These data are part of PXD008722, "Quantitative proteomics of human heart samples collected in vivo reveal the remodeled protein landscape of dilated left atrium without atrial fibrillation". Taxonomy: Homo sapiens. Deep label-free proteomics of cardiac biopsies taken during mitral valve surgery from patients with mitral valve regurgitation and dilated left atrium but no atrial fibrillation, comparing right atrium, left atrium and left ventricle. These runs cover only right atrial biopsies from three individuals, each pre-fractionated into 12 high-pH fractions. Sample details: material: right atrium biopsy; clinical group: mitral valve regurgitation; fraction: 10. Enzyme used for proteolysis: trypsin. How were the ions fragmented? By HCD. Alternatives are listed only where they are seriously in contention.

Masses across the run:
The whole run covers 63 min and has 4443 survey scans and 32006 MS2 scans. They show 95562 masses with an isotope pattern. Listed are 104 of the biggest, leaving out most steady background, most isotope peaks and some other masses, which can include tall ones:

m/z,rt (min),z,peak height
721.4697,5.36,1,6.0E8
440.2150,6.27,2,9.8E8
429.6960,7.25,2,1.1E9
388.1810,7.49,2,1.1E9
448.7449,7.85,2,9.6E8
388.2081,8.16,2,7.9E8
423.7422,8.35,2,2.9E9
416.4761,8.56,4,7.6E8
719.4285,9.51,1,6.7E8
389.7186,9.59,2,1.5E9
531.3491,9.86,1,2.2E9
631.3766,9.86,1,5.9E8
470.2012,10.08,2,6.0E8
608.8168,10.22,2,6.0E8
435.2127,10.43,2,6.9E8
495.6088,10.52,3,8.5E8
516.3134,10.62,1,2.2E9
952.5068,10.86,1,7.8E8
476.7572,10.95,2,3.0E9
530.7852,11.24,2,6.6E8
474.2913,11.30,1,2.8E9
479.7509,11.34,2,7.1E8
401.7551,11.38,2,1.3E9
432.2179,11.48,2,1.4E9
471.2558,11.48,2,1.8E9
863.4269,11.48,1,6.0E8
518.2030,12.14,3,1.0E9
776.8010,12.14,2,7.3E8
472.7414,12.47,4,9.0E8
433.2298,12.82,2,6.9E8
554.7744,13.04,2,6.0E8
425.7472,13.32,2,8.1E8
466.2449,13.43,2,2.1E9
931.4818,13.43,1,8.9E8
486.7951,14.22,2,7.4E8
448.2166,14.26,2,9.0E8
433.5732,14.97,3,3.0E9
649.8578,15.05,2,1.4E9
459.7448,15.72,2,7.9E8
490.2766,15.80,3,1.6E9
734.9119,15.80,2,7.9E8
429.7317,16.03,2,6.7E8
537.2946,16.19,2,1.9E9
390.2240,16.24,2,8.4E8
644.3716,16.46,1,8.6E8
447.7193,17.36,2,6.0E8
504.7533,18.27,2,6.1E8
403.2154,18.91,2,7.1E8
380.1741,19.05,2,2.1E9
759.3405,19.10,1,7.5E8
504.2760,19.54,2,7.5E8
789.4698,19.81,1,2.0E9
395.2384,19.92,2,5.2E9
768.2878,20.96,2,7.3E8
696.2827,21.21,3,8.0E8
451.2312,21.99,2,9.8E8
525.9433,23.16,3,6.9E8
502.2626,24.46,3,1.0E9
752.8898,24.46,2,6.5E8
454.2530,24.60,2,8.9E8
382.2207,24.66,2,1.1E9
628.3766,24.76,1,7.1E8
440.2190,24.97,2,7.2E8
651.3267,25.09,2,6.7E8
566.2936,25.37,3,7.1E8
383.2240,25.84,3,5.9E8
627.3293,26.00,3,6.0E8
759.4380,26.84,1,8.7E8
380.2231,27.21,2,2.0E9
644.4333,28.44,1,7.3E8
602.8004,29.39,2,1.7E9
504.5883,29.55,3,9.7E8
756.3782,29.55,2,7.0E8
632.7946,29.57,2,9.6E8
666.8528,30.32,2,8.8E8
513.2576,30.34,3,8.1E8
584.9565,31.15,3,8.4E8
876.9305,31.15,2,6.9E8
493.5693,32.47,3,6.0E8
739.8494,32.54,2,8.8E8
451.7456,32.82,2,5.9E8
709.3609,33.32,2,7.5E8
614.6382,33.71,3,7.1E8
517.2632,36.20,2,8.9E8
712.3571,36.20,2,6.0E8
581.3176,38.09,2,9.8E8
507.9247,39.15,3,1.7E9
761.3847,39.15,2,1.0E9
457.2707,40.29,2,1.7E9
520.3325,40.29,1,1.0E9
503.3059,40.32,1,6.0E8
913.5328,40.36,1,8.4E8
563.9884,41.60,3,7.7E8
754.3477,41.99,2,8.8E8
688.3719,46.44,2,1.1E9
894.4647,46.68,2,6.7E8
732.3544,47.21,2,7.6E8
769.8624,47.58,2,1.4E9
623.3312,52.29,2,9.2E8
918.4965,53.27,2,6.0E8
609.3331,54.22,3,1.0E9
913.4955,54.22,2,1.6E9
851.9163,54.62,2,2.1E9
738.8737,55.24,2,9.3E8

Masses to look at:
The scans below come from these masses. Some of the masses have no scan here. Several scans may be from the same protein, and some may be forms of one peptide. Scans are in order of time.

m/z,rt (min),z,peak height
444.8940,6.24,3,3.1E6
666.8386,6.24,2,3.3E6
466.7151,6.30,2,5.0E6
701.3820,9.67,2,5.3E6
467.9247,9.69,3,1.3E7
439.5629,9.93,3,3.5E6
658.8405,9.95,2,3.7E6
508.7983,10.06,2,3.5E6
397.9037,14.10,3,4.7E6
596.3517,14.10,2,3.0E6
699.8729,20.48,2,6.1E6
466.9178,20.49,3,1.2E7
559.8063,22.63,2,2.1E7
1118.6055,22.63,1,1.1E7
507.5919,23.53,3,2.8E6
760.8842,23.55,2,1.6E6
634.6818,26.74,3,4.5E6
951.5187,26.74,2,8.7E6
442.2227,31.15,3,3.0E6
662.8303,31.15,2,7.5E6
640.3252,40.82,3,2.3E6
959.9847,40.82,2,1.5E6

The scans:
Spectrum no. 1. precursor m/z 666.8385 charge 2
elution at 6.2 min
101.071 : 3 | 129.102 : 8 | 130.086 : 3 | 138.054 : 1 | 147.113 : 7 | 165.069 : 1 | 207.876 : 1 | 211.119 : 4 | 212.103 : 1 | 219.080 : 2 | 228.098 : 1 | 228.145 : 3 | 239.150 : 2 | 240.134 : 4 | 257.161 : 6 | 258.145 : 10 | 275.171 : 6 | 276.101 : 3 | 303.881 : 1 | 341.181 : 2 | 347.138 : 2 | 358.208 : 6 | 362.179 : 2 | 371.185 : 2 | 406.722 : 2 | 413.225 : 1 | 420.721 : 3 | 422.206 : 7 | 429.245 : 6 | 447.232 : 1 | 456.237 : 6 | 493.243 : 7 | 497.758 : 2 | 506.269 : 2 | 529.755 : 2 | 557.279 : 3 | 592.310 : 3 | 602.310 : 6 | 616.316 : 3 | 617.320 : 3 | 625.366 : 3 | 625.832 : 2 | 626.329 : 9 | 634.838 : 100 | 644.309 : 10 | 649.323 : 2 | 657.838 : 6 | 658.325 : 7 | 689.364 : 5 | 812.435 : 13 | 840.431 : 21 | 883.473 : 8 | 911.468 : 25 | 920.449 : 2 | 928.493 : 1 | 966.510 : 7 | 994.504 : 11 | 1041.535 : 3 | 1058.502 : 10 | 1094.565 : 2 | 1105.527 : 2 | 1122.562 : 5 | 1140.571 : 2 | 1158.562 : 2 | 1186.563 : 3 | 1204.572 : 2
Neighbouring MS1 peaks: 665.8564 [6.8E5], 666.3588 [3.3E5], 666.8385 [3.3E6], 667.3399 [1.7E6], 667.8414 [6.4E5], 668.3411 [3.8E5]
Top candidate: ARGQGSSPVAM(ox)QK [0.99]
Labelled peaks: 101.071 = Imm-Q; 129.102 = y1-H2O; 130.086 = y1-NH3; 147.113 = y1; 211.119 = b2-NH3; 219.080 = internal AM(ox); 228.145 = b2; 257.161 = y2-H2O; 258.145 = y2-NH3; 275.171 = y2; 276.101 = internal M(ox)Q; 347.138 = internal AM(ox)Q; 358.208 = y3-CH4SO; 362.179 = b8-H2O^2; 371.185 = b8^2; 413.225 = b4; 420.721 = b9^2; 422.206 = y3; 429.245 = y4-CH4SO; 447.232 = b10-H2O^2; 456.237 = b10^2; 493.243 = y4; 529.755 = b11^2; 557.279 = b6; 592.310 = y5; 616.316 = a7; 625.366 = y6-CH4SO; 634.838 = p-CH4SO^2; 644.309 = b7; 657.838 = p-H2O^2; 658.325 = p-NH3^2; 689.364 = y6; 812.435 = a9; 840.431 = b9; 883.473 = a10; 911.468 = b10; 920.449 = y9; 994.504 = b11-CH4SO; 1041.535 = y11-CH4SO; 1058.502 = b11; 1105.527 = y11; 1122.562 = b12-CH4SO; 1158.562 = a12; 1186.563 = b12

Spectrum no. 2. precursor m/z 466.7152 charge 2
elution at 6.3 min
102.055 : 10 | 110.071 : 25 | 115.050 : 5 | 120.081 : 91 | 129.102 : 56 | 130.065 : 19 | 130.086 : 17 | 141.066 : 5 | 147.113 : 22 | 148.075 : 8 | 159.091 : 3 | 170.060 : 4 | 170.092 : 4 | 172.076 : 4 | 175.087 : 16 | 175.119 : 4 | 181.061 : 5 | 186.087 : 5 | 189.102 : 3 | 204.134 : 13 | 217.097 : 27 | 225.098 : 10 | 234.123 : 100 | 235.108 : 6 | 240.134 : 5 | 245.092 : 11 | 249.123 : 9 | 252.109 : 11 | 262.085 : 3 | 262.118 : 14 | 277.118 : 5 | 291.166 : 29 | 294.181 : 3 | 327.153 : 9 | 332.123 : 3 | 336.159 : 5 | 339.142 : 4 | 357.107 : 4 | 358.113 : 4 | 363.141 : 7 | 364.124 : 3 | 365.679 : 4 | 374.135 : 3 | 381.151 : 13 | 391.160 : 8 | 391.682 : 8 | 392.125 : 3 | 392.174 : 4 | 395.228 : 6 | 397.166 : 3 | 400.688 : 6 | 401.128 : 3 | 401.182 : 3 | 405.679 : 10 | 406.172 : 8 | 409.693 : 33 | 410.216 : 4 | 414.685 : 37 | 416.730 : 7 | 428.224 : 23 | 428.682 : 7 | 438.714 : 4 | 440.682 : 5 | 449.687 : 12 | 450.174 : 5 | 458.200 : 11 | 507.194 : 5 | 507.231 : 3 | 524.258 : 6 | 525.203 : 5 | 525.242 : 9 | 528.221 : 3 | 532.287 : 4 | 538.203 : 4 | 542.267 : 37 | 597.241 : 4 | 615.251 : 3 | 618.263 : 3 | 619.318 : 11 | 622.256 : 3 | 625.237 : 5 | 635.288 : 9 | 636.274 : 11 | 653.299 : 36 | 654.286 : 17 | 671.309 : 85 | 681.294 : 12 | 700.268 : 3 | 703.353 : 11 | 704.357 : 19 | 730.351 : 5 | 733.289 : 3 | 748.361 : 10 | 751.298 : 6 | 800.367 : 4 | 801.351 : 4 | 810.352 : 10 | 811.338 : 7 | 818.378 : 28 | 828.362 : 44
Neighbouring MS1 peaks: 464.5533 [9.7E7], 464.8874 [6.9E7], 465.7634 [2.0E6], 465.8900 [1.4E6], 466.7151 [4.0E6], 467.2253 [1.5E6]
Top candidate: NFENHSGK [0.99]
Labelled peaks: 102.055 = Imm-E; 110.071 = Imm-H; 120.081 = Imm-F; 129.102 = y1-H2O; 130.086 = y1-NH3; 147.113 = y1; 204.134 = y2; 225.098 = internal HS; 234.123 = a2; 245.092 = b2-NH3; 249.123 = internal FE-CO; 252.109 = internal NH; 262.118 = b2; 277.118 = internal FE; 291.166 = y3; 327.153 = y6-H2O^2; 336.159 = y6^2; 339.142 = internal NHS; 363.141 = internal ENH-H2O; 374.135 = b3-NH3; 381.151 = internal ENH; 391.160 = b3; 400.688 = y7-H2O^2; 401.182 = y7-NH3^2; 409.693 = y7^2; 410.216 = y4-H2O; 428.224 = y4; 458.200 = p-NH3^2; 524.258 = y5-H2O; 525.242 = y5-NH3; 528.221 = internal FENH; 542.267 = y5; 625.237 = b5-NH3; 653.299 = y6-H2O; 654.286 = y6-NH3; 671.309 = y6; 800.367 = y7-H2O; 801.351 = y7-NH3; 818.378 = y7

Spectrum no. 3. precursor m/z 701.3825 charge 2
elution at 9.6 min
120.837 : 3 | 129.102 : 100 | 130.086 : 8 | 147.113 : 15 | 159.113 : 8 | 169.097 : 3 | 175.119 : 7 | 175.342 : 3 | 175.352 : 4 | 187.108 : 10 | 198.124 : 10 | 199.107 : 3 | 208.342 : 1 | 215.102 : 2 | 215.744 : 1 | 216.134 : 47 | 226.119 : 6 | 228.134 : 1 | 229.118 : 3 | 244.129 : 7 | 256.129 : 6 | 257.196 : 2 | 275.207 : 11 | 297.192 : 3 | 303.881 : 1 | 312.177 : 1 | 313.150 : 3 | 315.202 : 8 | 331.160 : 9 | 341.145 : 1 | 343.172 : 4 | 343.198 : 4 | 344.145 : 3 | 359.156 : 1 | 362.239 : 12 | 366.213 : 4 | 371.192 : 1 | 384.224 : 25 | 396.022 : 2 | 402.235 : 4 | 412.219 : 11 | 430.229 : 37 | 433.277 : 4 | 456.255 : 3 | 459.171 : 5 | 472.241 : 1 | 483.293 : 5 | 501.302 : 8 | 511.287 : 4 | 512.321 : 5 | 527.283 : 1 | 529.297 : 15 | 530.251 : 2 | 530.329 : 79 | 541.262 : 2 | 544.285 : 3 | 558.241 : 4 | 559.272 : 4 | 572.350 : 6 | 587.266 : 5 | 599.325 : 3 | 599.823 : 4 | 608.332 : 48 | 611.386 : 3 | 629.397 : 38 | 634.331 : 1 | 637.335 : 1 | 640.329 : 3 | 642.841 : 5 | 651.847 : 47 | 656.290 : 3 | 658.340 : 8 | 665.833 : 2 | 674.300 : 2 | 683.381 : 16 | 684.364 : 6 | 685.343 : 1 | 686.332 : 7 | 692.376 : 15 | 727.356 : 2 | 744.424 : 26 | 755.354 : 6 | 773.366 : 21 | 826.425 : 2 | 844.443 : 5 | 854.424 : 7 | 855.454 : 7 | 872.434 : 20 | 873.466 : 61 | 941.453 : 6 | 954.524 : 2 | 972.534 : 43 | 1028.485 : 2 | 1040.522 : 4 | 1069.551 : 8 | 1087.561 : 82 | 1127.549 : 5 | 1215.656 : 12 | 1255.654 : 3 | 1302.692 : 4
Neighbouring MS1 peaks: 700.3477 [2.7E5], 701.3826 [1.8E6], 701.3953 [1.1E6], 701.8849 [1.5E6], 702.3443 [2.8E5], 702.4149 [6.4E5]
Top candidate: VSKDVEDVPASKK [0.99]
Labelled peaks: 129.102 = y1-H2O; 130.086 = y1-NH3; 147.113 = y1; 159.113 = a2; 169.097 = b2-H2O; 187.108 = b2; 198.124 = internal SK-H2O; 215.102 = internal DV; 216.134 = internal SK; 229.118 = internal VE; 244.129 = internal KD; 256.129 = internal PAS; 257.196 = y2-H2O; 275.207 = y2; 297.192 = b3-H2O; 313.150 = internal SKD-H2O; 315.202 = b3; 331.160 = internal SKD; 343.198 = internal KDV; 344.145 = internal DVE; 362.239 = y3; 384.224 = internal PASK; 402.235 = a4; 412.219 = b4-H2O; 430.229 = b4; 433.277 = y4; 459.171 = internal DVED; 472.241 = internal KDVE; 501.302 = a5; 511.287 = b5-H2O; 512.321 = y5-H2O; 529.297 = b5; 530.329 = y5; 544.285 = y10^2; 599.325 = y11-H2O^2; 599.823 = y11-NH3^2; 608.332 = y11^2; 611.386 = y6-H2O; 629.397 = y6; 640.329 = b6-H2O; 642.841 = y12-H2O^2; 651.847 = y12^2; 658.340 = b6; 692.376 = p-H2O^2; 744.424 = y7; 755.354 = b7-H2O; 773.366 = b7; 844.443 = a8; 854.424 = b8-H2O; 855.454 = y8-H2O; 872.434 = b8; 873.466 = y8; 954.524 = y9-H2O; 972.534 = y9; 1040.522 = b10; 1069.551 = y10-H2O; 1087.561 = y10; 1127.549 = b11; 1215.656 = y11; 1255.654 = b12; 1302.692 = y12

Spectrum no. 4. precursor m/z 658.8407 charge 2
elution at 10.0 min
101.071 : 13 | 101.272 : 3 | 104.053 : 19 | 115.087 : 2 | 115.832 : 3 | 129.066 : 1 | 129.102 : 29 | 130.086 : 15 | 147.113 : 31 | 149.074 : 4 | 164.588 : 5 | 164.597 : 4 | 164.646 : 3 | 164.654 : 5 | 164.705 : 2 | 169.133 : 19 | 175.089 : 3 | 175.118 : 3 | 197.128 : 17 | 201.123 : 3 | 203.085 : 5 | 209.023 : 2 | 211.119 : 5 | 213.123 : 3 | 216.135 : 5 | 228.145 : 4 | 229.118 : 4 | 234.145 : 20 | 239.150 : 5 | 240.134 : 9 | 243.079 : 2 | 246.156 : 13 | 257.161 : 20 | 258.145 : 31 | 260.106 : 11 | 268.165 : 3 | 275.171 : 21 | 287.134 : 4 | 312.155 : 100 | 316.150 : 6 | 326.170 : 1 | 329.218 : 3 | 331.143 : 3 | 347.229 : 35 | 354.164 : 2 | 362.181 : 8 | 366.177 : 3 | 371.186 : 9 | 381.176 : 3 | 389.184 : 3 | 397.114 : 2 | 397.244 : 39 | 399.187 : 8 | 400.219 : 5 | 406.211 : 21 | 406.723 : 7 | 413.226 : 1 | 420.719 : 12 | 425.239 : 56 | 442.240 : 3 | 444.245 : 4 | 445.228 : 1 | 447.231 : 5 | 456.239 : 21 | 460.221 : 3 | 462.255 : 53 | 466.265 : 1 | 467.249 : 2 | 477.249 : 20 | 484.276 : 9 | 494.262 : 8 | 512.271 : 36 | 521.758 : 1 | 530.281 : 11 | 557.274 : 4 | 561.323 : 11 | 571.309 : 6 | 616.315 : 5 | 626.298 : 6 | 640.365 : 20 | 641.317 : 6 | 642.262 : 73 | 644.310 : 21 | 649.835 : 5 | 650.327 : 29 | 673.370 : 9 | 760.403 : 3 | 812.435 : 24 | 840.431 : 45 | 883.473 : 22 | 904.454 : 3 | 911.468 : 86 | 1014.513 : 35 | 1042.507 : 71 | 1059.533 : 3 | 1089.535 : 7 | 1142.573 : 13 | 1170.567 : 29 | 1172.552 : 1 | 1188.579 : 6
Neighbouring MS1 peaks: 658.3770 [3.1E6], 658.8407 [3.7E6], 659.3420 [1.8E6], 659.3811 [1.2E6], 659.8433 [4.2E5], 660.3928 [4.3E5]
Against scan 1, this peptide measures about 16.00 Da lighter. The peaks in common include scan 1's b7, b8^2, b9, b9^2, b10, b10^2, y1 and y2. Moved by the same mass, divided by the ion's charge: scan 1's b11 to 1042.507, b11^2 to 521.758, b12 to 1170.567, y3 to 406.211, y4 to 477.249.
Top candidate: ARGQGSSPVAMQK [0.99]
Labelled peaks: 101.071 = Imm-Q; 104.053 = Imm-M; 129.102 = y1-H2O; 130.086 = y1-NH3; 147.113 = y1; 169.133 = internal PV-CO; 175.089 = internal AM-CO; 197.128 = internal PV; 203.085 = internal AM; 211.119 = b2-NH3; 228.145 = b2; 257.161 = y2-H2O; 258.145 = y2-NH3; 260.106 = internal MQ; 268.165 = internal PVA; 275.171 = y2; 331.143 = internal AMQ; 362.181 = b8-H2O^2; 371.186 = b8^2; 389.184 = y3-NH3; 406.211 = y3; 413.226 = b4; 420.719 = b9^2; 447.231 = b10-H2O^2; 456.239 = b10^2; 460.221 = y4-NH3; 477.249 = y4; 521.758 = b11^2; 557.274 = b6; 616.315 = a7; 626.298 = b7-H2O; 644.310 = b7; 649.835 = p-H2O^2; 650.327 = p-NH3^2; 673.370 = y6; 760.403 = y7; 812.435 = a9; 840.431 = b9; 883.473 = a10; 904.454 = y9; 911.468 = b10; 1014.513 = a11; 1042.507 = b11; 1089.535 = y11; 1142.573 = a12; 1170.567 = b12

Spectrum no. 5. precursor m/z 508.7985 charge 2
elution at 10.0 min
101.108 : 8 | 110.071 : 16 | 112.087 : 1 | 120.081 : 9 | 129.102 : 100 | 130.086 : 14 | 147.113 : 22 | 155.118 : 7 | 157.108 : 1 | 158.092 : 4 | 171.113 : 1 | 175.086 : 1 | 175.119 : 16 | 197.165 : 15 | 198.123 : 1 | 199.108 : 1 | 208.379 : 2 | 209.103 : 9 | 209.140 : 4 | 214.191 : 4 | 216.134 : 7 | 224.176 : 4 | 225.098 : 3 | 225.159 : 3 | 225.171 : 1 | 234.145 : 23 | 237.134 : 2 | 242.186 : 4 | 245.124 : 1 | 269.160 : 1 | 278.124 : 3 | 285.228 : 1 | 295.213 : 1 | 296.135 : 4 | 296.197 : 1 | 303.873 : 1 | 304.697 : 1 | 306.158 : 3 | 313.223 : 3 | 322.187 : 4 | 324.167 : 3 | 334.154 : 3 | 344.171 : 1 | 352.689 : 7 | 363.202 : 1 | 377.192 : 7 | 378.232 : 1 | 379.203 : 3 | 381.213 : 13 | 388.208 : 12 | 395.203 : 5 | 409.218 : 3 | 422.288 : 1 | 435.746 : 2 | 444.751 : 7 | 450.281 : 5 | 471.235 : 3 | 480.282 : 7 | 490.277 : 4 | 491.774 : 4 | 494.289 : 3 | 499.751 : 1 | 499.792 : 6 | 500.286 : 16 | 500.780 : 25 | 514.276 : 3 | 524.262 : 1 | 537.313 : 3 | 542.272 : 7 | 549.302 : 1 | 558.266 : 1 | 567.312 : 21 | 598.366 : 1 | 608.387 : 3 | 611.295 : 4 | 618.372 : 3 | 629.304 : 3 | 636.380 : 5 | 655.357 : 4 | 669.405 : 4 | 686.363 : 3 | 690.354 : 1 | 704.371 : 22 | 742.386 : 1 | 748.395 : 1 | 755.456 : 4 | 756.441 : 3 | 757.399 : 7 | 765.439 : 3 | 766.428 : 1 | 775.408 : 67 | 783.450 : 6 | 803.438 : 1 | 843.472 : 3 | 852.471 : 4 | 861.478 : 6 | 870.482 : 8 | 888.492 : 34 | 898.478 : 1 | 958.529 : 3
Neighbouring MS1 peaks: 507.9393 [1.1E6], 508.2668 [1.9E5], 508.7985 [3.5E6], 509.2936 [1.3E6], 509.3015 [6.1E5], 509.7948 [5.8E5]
Top candidate: KIAHSVFSK [0.99]
Labelled peaks: 101.108 = a1; 110.071 = Imm-H; 120.081 = Imm-F; 129.102 = y1-H2O; 130.086 = y1-NH3; 147.113 = y1; 209.103 = internal AH; 214.191 = a2; 216.134 = y2-H2O; 224.176 = b2-H2O; 225.098 = internal HS; 225.159 = b2-NH3; 234.145 = y2; 242.186 = b2; 269.160 = b5^2; 278.124 = internal AHS-H2O; 285.228 = a3; 295.213 = b3-H2O; 296.135 = internal AHS; 296.197 = b3-NH3; 313.223 = b3; 322.187 = internal IAH; 324.167 = internal HSV; 352.689 = y6^2; 363.202 = y3-H2O; 379.203 = y7-H2O^2; 381.213 = y3; 388.208 = y7^2; 395.203 = internal AHSV; 409.218 = internal IAHS; 422.288 = a4; 435.746 = b8^2; 444.751 = y8^2; 450.281 = b4; 471.235 = internal HSVF; 480.282 = y4; 499.792 = p-H2O^2; 500.286 = p-NH3^2; 537.313 = b5; 549.302 = y5-H2O; 567.312 = y5; 608.387 = a6; 618.372 = b6-H2O; 636.380 = b6; 686.363 = y6-H2O; 704.371 = y6; 755.456 = a7; 757.399 = y7-H2O; 765.439 = b7-H2O; 766.428 = b7-NH3; 775.408 = y7; 783.450 = b7; 852.471 = b8-H2O; 870.482 = b8; 888.492 = y8

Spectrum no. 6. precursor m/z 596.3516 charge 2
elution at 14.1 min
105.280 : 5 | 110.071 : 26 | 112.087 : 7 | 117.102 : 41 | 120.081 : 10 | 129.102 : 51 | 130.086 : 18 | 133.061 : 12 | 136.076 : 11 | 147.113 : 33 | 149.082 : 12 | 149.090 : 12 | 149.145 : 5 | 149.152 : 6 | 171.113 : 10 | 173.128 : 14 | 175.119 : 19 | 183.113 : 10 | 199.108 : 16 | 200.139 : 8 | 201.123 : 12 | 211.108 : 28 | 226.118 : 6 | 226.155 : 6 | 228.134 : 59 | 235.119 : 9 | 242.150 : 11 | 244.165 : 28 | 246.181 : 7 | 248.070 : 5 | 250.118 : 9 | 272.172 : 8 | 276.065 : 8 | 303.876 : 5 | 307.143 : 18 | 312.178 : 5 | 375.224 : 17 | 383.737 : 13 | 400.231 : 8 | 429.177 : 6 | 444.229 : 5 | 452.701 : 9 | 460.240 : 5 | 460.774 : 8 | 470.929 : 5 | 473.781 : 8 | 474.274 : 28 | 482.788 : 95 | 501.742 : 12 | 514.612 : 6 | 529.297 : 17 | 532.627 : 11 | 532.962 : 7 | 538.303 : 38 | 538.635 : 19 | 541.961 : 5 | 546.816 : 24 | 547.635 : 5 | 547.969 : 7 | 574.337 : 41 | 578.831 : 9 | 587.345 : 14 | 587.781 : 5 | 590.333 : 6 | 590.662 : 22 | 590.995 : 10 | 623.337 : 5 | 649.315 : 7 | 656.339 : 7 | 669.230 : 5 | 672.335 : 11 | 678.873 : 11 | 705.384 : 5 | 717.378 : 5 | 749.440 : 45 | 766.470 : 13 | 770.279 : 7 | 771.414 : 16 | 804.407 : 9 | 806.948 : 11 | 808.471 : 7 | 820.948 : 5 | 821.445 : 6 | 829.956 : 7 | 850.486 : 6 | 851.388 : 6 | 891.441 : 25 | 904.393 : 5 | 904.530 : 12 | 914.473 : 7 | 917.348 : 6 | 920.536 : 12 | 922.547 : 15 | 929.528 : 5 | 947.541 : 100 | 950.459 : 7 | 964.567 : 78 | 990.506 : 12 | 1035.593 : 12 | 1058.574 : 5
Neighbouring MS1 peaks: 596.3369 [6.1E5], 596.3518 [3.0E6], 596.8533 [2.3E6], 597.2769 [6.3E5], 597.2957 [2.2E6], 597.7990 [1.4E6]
Top candidate: VQPTPLRQPR [0.99]
Labelled peaks: 112.087 = Imm-R-NH3; 171.113 = internal PT-CO; 175.119 = y1; 199.108 = internal PT; 200.139 = a2; 211.108 = b2-NH3; 226.118 = internal QP; 228.134 = b2; 272.172 = y2; 375.224 = y6-NH3^2; 383.737 = y6^2; 400.231 = y3; 460.774 = b8^2; 473.781 = y8-H2O^2; 474.274 = y8-NH3^2; 482.788 = y8^2; 538.303 = y9-NH3^2; 546.816 = y9^2; 587.345 = p-H2O^2; 749.440 = y6-NH3; 766.470 = y6; 850.486 = y7-NH3; 920.536 = b8; 947.541 = y8-NH3; 964.567 = y8

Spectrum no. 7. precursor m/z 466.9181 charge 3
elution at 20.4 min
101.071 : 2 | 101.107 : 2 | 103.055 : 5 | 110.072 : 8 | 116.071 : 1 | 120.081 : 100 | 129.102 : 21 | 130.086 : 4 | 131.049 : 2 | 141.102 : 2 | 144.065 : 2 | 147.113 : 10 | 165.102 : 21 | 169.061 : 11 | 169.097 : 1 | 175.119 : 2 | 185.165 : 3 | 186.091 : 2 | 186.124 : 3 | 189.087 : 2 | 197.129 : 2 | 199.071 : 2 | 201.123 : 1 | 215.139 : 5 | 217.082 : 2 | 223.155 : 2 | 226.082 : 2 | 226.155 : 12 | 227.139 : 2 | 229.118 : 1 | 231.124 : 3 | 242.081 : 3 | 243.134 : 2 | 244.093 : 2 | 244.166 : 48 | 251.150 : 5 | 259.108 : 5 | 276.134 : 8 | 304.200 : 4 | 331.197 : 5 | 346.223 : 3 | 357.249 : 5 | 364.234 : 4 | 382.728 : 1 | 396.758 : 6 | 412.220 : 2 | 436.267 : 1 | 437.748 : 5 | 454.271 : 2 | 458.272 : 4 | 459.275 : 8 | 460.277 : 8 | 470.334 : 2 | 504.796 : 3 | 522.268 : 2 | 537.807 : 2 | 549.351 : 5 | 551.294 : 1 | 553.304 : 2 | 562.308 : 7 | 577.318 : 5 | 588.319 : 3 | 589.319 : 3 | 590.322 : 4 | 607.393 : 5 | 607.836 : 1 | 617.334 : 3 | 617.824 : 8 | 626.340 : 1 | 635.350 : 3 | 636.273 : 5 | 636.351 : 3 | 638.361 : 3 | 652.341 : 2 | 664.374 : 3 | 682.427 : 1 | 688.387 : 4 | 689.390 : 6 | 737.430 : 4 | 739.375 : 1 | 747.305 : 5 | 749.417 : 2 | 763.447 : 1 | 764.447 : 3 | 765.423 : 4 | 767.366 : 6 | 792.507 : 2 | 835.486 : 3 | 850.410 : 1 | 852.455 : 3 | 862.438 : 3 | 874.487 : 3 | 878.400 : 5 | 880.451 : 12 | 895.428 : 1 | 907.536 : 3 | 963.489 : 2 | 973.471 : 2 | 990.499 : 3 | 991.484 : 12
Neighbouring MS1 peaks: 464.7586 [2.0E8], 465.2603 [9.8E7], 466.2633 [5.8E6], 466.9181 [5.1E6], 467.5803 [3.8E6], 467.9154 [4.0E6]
Top candidate: FQDTDGKHLLPK [0.99]
Labelled peaks: 101.071 = Imm-Q; 101.107 = Imm-K; 110.072 = Imm-H; 120.081 = Imm-F; 129.102 = y1-H2O; 130.086 = y1-NH3; 147.113 = y1; 186.124 = internal GK; 189.087 = internal DT-CO; 199.071 = internal DT-H2O; 217.082 = internal DT; 223.155 = internal HL-CO; 226.155 = y2-H2O; 227.139 = y2-NH3; 244.093 = internal QD; 244.166 = y2; 251.150 = internal HL; 259.108 = b2-NH3; 276.134 = b2; 304.200 = y5^2; 357.249 = y3; 364.234 = internal HLL; 396.758 = y7^2; 436.267 = internal GKHL; 454.271 = y8^2; 470.334 = y4; 504.796 = y9^2; 553.304 = y10-H2O^2; 562.308 = y10^2; 607.393 = y5; 617.334 = y11-H2O^2; 626.340 = y11^2; 792.507 = y7; 907.536 = y8

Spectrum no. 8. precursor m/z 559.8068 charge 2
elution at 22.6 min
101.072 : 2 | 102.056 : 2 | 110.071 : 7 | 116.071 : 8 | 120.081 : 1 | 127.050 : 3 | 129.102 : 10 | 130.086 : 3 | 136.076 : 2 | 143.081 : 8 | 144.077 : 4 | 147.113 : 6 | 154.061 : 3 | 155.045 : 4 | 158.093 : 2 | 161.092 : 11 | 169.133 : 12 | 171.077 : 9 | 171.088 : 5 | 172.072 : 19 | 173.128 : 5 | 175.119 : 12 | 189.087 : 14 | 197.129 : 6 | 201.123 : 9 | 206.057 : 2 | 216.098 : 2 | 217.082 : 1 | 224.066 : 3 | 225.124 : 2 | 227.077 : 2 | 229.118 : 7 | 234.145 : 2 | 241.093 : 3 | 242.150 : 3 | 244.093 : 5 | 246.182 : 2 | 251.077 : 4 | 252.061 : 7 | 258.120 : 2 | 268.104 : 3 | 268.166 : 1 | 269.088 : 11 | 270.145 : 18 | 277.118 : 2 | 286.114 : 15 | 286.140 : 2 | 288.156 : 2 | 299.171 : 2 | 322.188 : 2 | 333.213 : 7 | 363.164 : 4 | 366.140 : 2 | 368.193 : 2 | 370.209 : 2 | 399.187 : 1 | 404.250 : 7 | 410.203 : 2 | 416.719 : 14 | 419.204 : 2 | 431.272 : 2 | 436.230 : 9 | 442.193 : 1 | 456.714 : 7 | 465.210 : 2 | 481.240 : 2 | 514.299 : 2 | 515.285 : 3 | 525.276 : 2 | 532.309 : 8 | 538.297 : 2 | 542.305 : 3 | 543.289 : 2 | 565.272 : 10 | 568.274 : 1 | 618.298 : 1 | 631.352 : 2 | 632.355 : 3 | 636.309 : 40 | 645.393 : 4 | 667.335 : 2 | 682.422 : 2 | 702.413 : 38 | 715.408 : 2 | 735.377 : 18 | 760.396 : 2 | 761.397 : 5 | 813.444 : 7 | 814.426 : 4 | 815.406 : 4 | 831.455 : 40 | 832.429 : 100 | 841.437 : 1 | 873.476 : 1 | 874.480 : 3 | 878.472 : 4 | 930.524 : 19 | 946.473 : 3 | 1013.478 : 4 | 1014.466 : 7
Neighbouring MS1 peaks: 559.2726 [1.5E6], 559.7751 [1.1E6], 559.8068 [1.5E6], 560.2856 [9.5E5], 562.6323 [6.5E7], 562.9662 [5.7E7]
Top candidate: STVEGIQASVK [0.99]
Labelled peaks: 101.072 = Imm-Q; 102.056 = Imm-E; 129.102 = y1-H2O; 130.086 = y1-NH3; 147.113 = y1; 161.092 = a2; 171.077 = b2-H2O; 189.087 = b2; 246.182 = y2; 270.145 = b3-H2O; 286.140 = internal VEG; 288.156 = b3; 299.171 = internal GIQ; 333.213 = y3; 370.209 = internal GIQA; 399.187 = b4-H2O; 404.250 = y4; 514.299 = y5-H2O; 515.285 = y5-NH3; 532.309 = y5; 645.393 = y6; 702.413 = y7; 813.444 = y8-H2O; 814.426 = y8-NH3; 831.455 = y8; 930.524 = y9

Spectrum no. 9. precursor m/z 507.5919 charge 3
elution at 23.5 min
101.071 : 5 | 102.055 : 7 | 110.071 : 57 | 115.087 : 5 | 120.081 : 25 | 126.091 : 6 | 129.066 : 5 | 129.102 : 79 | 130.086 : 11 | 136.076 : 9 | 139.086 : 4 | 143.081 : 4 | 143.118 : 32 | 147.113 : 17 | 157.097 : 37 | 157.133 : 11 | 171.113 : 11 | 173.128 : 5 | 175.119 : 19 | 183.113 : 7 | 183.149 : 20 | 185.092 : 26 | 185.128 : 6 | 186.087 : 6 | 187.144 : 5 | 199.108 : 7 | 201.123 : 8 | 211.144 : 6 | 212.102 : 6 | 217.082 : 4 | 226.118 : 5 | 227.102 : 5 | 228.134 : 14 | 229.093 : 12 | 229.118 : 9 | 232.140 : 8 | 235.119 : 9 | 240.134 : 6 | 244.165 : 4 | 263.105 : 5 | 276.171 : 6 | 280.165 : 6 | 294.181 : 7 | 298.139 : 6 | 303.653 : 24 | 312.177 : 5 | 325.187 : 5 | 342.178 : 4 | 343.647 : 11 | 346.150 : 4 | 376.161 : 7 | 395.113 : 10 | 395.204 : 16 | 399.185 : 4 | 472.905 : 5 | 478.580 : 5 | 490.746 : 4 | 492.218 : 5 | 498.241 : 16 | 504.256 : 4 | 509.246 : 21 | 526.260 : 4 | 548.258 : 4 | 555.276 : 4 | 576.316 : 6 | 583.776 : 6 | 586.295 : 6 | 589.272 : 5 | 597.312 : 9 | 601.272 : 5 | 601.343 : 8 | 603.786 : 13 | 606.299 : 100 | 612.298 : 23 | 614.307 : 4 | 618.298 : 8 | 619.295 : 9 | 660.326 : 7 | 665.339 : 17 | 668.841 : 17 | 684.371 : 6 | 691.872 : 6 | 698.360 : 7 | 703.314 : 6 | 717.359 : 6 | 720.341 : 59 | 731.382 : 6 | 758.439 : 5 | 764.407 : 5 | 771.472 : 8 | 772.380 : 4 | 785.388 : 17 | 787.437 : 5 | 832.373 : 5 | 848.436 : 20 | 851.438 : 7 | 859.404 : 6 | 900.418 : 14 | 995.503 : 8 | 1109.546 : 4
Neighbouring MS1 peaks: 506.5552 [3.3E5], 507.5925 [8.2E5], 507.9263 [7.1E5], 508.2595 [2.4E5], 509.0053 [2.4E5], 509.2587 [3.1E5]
Top candidate: SPINNFKNPNYGR [0.99]
Labelled peaks: 120.081 = Imm-F; 136.076 = Imm-Y; 157.097 = a2; 175.119 = y1; 183.149 = internal PI-CO; 185.092 = b2; 211.144 = internal PI; 212.102 = internal NP; 228.134 = internal IN; 229.093 = internal NN; 232.140 = y2; 276.171 = internal FK; 280.165 = b3-H2O; 303.653 = y5^2; 325.187 = internal PIN; 342.178 = internal INN; 376.161 = internal NNF; 395.204 = y3; 478.580 = y12^3; 492.218 = y4-NH3; 504.256 = internal NNFK; 509.246 = y4; 526.260 = b5; 555.276 = y9^2; 586.295 = internal PINNF; 589.272 = y5-NH3; 603.786 = y10-NH3^2; 606.299 = y5; 612.298 = y10^2; 660.326 = y11-NH3^2; 668.841 = y11^2; 703.314 = y6-NH3; 720.341 = y6; 848.436 = y7; 995.503 = y8; 1109.546 = y9

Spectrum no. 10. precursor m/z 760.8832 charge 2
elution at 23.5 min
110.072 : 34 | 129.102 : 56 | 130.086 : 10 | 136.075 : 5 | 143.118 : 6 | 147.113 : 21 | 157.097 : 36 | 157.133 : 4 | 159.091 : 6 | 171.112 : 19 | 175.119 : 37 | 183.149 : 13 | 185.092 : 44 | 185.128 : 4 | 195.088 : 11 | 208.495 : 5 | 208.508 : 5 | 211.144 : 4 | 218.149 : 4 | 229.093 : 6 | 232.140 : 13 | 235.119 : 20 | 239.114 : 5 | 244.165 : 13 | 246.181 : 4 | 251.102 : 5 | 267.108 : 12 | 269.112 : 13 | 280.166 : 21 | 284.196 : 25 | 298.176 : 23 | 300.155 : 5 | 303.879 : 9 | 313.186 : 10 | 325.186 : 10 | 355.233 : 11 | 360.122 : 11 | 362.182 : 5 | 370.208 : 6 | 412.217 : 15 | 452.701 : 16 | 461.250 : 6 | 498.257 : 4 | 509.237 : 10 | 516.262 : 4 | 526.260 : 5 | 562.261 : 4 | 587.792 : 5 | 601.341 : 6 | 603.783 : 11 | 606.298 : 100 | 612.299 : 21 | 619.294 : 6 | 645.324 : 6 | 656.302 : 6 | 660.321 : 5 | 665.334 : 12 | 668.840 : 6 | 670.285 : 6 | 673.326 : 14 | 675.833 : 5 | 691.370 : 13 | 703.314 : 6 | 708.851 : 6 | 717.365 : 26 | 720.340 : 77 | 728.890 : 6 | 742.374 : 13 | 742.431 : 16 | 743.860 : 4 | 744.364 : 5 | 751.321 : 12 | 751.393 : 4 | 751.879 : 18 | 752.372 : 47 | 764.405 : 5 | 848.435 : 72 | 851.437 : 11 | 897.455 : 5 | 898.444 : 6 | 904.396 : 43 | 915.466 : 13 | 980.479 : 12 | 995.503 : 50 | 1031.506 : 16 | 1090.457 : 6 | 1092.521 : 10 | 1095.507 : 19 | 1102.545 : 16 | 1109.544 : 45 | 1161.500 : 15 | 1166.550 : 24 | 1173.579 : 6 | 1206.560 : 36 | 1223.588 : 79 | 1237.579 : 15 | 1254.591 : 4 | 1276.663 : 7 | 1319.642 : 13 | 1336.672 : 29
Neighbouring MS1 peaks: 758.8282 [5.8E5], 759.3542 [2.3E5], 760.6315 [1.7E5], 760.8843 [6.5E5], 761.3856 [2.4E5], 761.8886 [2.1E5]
The same neutral mass as scan 9, at another charge and at about the same time. The peaks in common include that scan's y2, y5, y6, y7, y8, y9, y10^2 and y11^2.
Top candidate: SPINNFKNPNYGR [0.99]
Labelled peaks: 136.075 = Imm-Y; 157.097 = a2; 175.119 = y1; 183.149 = internal PI-CO; 185.092 = b2; 211.144 = internal PI; 229.093 = internal NN; 232.140 = y2; 280.166 = b3-H2O; 298.176 = b3; 325.186 = internal PIN; 412.217 = b4; 498.257 = y8^2; 526.260 = b5; 603.783 = y10-NH3^2; 606.298 = y5; 612.299 = y10^2; 656.302 = b6-NH3; 660.321 = y11-NH3^2; 668.840 = y11^2; 673.326 = b6; 703.314 = y6-NH3; 708.851 = y12-NH3^2; 717.365 = y12^2; 720.340 = y6; 751.879 = p-H2O^2; 752.372 = p-NH3^2; 848.435 = y7; 897.455 = b8-H2O; 898.444 = b8-NH3; 915.466 = b8; 995.503 = y8; 1092.521 = y9-NH3; 1109.544 = y9; 1206.560 = y10-NH3; 1223.588 = y10; 1319.642 = y11-NH3; 1336.672 = y11

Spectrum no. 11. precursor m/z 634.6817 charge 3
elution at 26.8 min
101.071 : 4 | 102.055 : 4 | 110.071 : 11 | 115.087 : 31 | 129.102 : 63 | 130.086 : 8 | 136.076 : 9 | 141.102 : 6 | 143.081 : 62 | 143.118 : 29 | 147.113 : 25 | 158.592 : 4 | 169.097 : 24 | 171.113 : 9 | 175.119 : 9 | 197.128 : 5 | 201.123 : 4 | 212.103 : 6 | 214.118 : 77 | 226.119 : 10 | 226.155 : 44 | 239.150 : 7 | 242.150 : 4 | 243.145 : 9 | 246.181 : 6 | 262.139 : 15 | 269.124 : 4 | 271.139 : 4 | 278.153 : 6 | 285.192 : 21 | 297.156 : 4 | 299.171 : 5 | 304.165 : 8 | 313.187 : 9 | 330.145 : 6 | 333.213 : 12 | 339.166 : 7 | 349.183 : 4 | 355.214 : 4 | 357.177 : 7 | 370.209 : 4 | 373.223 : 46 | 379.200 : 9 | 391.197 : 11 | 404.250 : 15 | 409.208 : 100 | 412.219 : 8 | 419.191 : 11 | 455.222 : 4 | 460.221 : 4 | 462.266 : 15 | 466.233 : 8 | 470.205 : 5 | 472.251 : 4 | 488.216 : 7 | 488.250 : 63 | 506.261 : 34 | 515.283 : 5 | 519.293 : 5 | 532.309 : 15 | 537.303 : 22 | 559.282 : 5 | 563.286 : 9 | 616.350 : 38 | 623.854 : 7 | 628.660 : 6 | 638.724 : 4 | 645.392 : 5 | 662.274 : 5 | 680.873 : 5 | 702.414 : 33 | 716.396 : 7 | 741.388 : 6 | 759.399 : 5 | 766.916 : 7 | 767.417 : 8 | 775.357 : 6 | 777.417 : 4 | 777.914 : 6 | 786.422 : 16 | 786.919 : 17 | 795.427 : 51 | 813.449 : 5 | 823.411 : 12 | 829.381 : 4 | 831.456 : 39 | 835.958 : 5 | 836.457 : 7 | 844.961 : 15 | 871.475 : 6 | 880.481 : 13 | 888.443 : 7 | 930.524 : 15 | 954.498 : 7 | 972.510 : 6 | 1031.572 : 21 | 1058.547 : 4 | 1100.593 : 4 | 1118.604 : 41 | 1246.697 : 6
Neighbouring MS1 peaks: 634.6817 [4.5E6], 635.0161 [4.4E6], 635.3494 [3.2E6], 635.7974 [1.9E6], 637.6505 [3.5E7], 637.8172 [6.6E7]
Relative to scan 8, this peptide measures about 783.42 Da heavier. Recurring here: that scan's y2, y3, y4, y5, y6, y7, y8 and y9. Moved by the same mass: that scan's b2 to 972.510 (b11 here).
Top candidate: AAAVGTANKSTVEGIQASVK [0.99]
Labelled peaks: 101.071 = Imm-Q; 102.055 = Imm-E; 115.087 = a2; 129.102 = y1-H2O; 130.086 = y1-NH3; 143.081 = b2; 143.118 = internal AV-CO; 147.113 = y1; 171.113 = internal AV; 201.123 = internal TV; 214.118 = b3; 242.150 = internal IQ; 243.145 = internal NK; 246.181 = y2; 285.192 = a4; 299.171 = internal GIQ; 313.187 = b4; 333.213 = y3; 370.209 = b5; 404.250 = y4; 515.283 = y5-NH3; 532.309 = y5; 623.854 = y12^2; 645.392 = y6; 680.873 = y13^2; 702.414 = y7; 716.396 = y14^2; 741.388 = b16-NH3^2; 766.916 = y15^2; 767.417 = y15^2 M+1; 786.422 = y16-H2O^2; 786.919 = y16-NH3^2; 795.427 = y16^2; 813.449 = y8-H2O; 831.456 = y8; 835.958 = y17-H2O^2; 836.457 = y17-H2O^2 M+1; 844.961 = y17^2; 880.481 = y18^2; 930.524 = y9; 954.498 = b11-H2O; 972.510 = b11; 1031.572 = y10; 1100.593 = y11-H2O; 1118.604 = y11; 1246.697 = y12

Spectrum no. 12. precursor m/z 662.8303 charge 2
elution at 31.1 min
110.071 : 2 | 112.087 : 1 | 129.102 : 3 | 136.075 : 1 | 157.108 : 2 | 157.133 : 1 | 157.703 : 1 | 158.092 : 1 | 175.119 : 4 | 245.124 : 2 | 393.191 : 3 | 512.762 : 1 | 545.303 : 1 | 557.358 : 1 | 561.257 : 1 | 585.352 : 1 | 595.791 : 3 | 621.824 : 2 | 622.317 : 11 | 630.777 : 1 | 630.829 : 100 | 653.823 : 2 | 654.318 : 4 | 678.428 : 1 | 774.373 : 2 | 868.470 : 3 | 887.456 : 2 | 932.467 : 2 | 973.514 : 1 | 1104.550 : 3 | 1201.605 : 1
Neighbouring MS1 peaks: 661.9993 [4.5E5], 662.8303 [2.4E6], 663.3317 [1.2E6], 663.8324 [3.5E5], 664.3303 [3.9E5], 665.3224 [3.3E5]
Top candidate: RMALLM(ox)AEMSR [0.85]
Labelled peaks: 112.087 = Imm-R-NH3; 157.108 = y1-H2O; 158.092 = y1-NH3; 175.119 = y1; 245.124 = y2-NH3; 393.191 = y3; 557.358 = a5; 585.352 = b5; 630.829 = p-CH4SO^2; 653.823 = p-H2O^2; 654.318 = p-NH3^2; 868.470 = b8-CH4SO; 932.467 = b8; 973.514 = y9-CH4SO; 1104.550 = y10-CH4SO

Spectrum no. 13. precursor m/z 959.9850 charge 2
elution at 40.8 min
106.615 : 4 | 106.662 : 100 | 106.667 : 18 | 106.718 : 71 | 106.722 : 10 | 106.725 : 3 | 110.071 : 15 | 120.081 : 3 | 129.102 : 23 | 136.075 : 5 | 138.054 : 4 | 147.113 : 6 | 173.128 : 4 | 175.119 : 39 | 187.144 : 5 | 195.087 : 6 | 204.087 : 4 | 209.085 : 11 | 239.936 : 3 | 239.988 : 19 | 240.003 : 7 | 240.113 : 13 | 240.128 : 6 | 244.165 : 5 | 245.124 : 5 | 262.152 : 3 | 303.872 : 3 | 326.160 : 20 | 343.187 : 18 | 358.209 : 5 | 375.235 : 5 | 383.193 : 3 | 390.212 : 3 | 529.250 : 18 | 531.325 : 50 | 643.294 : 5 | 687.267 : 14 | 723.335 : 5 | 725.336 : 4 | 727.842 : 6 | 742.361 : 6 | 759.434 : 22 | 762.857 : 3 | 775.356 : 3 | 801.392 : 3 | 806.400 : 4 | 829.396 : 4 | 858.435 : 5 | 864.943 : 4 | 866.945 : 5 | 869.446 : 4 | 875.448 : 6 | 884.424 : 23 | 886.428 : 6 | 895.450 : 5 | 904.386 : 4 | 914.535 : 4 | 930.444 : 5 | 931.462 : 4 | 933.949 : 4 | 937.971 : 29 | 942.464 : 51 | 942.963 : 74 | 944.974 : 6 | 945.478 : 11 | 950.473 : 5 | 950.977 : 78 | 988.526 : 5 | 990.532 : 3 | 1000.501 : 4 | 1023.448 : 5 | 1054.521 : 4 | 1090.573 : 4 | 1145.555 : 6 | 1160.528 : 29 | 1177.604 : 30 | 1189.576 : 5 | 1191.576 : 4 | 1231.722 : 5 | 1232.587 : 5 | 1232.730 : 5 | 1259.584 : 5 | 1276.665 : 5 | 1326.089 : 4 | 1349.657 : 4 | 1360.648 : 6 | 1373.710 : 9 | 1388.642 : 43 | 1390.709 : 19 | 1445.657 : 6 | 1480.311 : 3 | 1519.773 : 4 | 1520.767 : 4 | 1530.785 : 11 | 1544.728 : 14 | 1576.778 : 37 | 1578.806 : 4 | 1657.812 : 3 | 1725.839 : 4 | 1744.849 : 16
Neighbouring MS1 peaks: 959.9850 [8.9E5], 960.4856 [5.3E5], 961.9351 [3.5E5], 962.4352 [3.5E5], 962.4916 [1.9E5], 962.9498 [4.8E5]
Top candidate: WRGENVSTTEVEGVLSR [0.99]
Labelled peaks: 175.119 = y1; 245.124 = y2-NH3; 262.152 = y2; 326.160 = b2-NH3; 343.187 = b2; 358.209 = y3-NH3; 375.235 = y3; 529.250 = b4; 531.325 = y5; 643.294 = b5; 723.335 = b13^2; 725.336 = b6-NH3; 742.361 = b6; 759.434 = y7; 829.396 = b7; 858.435 = y16-NH3^2; 866.945 = y16^2; 930.444 = b8; 950.977 = p-H2O^2; 1090.573 = y10; 1160.528 = b10; 1177.604 = y11; 1276.665 = y12; 1360.648 = a12; 1388.642 = b12; 1390.709 = y13; 1445.657 = b13; 1519.773 = y14; 1520.767 = y14 M+1; 1544.728 = b14; 1576.778 = y15; 1657.812 = b15; 1744.849 = b16

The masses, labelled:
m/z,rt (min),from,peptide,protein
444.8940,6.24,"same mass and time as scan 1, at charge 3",ARGQGSSPVAM(ox)QK,VCL
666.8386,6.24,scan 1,ARGQGSSPVAM(ox)QK,VCL
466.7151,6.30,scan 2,NFENHSGK,VCL
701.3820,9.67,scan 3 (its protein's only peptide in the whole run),VSKDVEDVPASKK,TRDN (rests on one peptide)
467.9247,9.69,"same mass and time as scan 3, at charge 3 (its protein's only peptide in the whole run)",VSKDVEDVPASKK,TRDN (rests on one peptide)
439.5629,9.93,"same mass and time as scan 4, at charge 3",ARGQGSSPVAMQK,VCL
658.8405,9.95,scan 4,ARGQGSSPVAMQK,VCL
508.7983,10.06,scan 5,KIAHSVFSK,SLC27A1
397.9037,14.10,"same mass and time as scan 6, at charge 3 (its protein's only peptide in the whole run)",VQPTPLRQPR,SELENOO (rests on one peptide)
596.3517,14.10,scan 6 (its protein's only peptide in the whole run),VQPTPLRQPR,SELENOO (rests on one peptide)
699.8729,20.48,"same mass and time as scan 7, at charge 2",FQDTDGKHLLPK,PGD
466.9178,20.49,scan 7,FQDTDGKHLLPK,PGD
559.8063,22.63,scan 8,STVEGIQASVK,VCL
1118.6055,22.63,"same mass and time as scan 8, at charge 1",STVEGIQASVK,VCL
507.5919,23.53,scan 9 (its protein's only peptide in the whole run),SPINNFKNPNYGR,ITGB1 (rests on one peptide)
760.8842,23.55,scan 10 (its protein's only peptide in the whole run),SPINNFKNPNYGR,ITGB1 (rests on one peptide)
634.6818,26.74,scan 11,AAAVGTANKSTVEGIQASVK,VCL
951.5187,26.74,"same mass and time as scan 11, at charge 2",AAAVGTANKSTVEGIQASVK,VCL
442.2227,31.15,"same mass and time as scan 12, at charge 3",RMALLM(ox)AEMSR,VCL
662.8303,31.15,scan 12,RMALLM(ox)AEMSR,VCL
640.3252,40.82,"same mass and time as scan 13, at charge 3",WRGENVSTTEVEGVLSR,SLC27A1
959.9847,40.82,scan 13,WRGENVSTTEVEGVLSR,SLC27A1

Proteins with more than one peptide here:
- Scans 1, 2, 4, 8, 11 and 12: 5 peptides of Vinculin (VCL, P18206). These scans cover residues 340-352, 632-639, 647-666 and 993-1003 of its 1134 residues.
- Scans 5 and 13: 2 peptides of Long-chain fatty acid transport protein 1 (SLC27A1, Q6PCB7). These scans cover residues 475-483 and 514-530 of its 646 residues.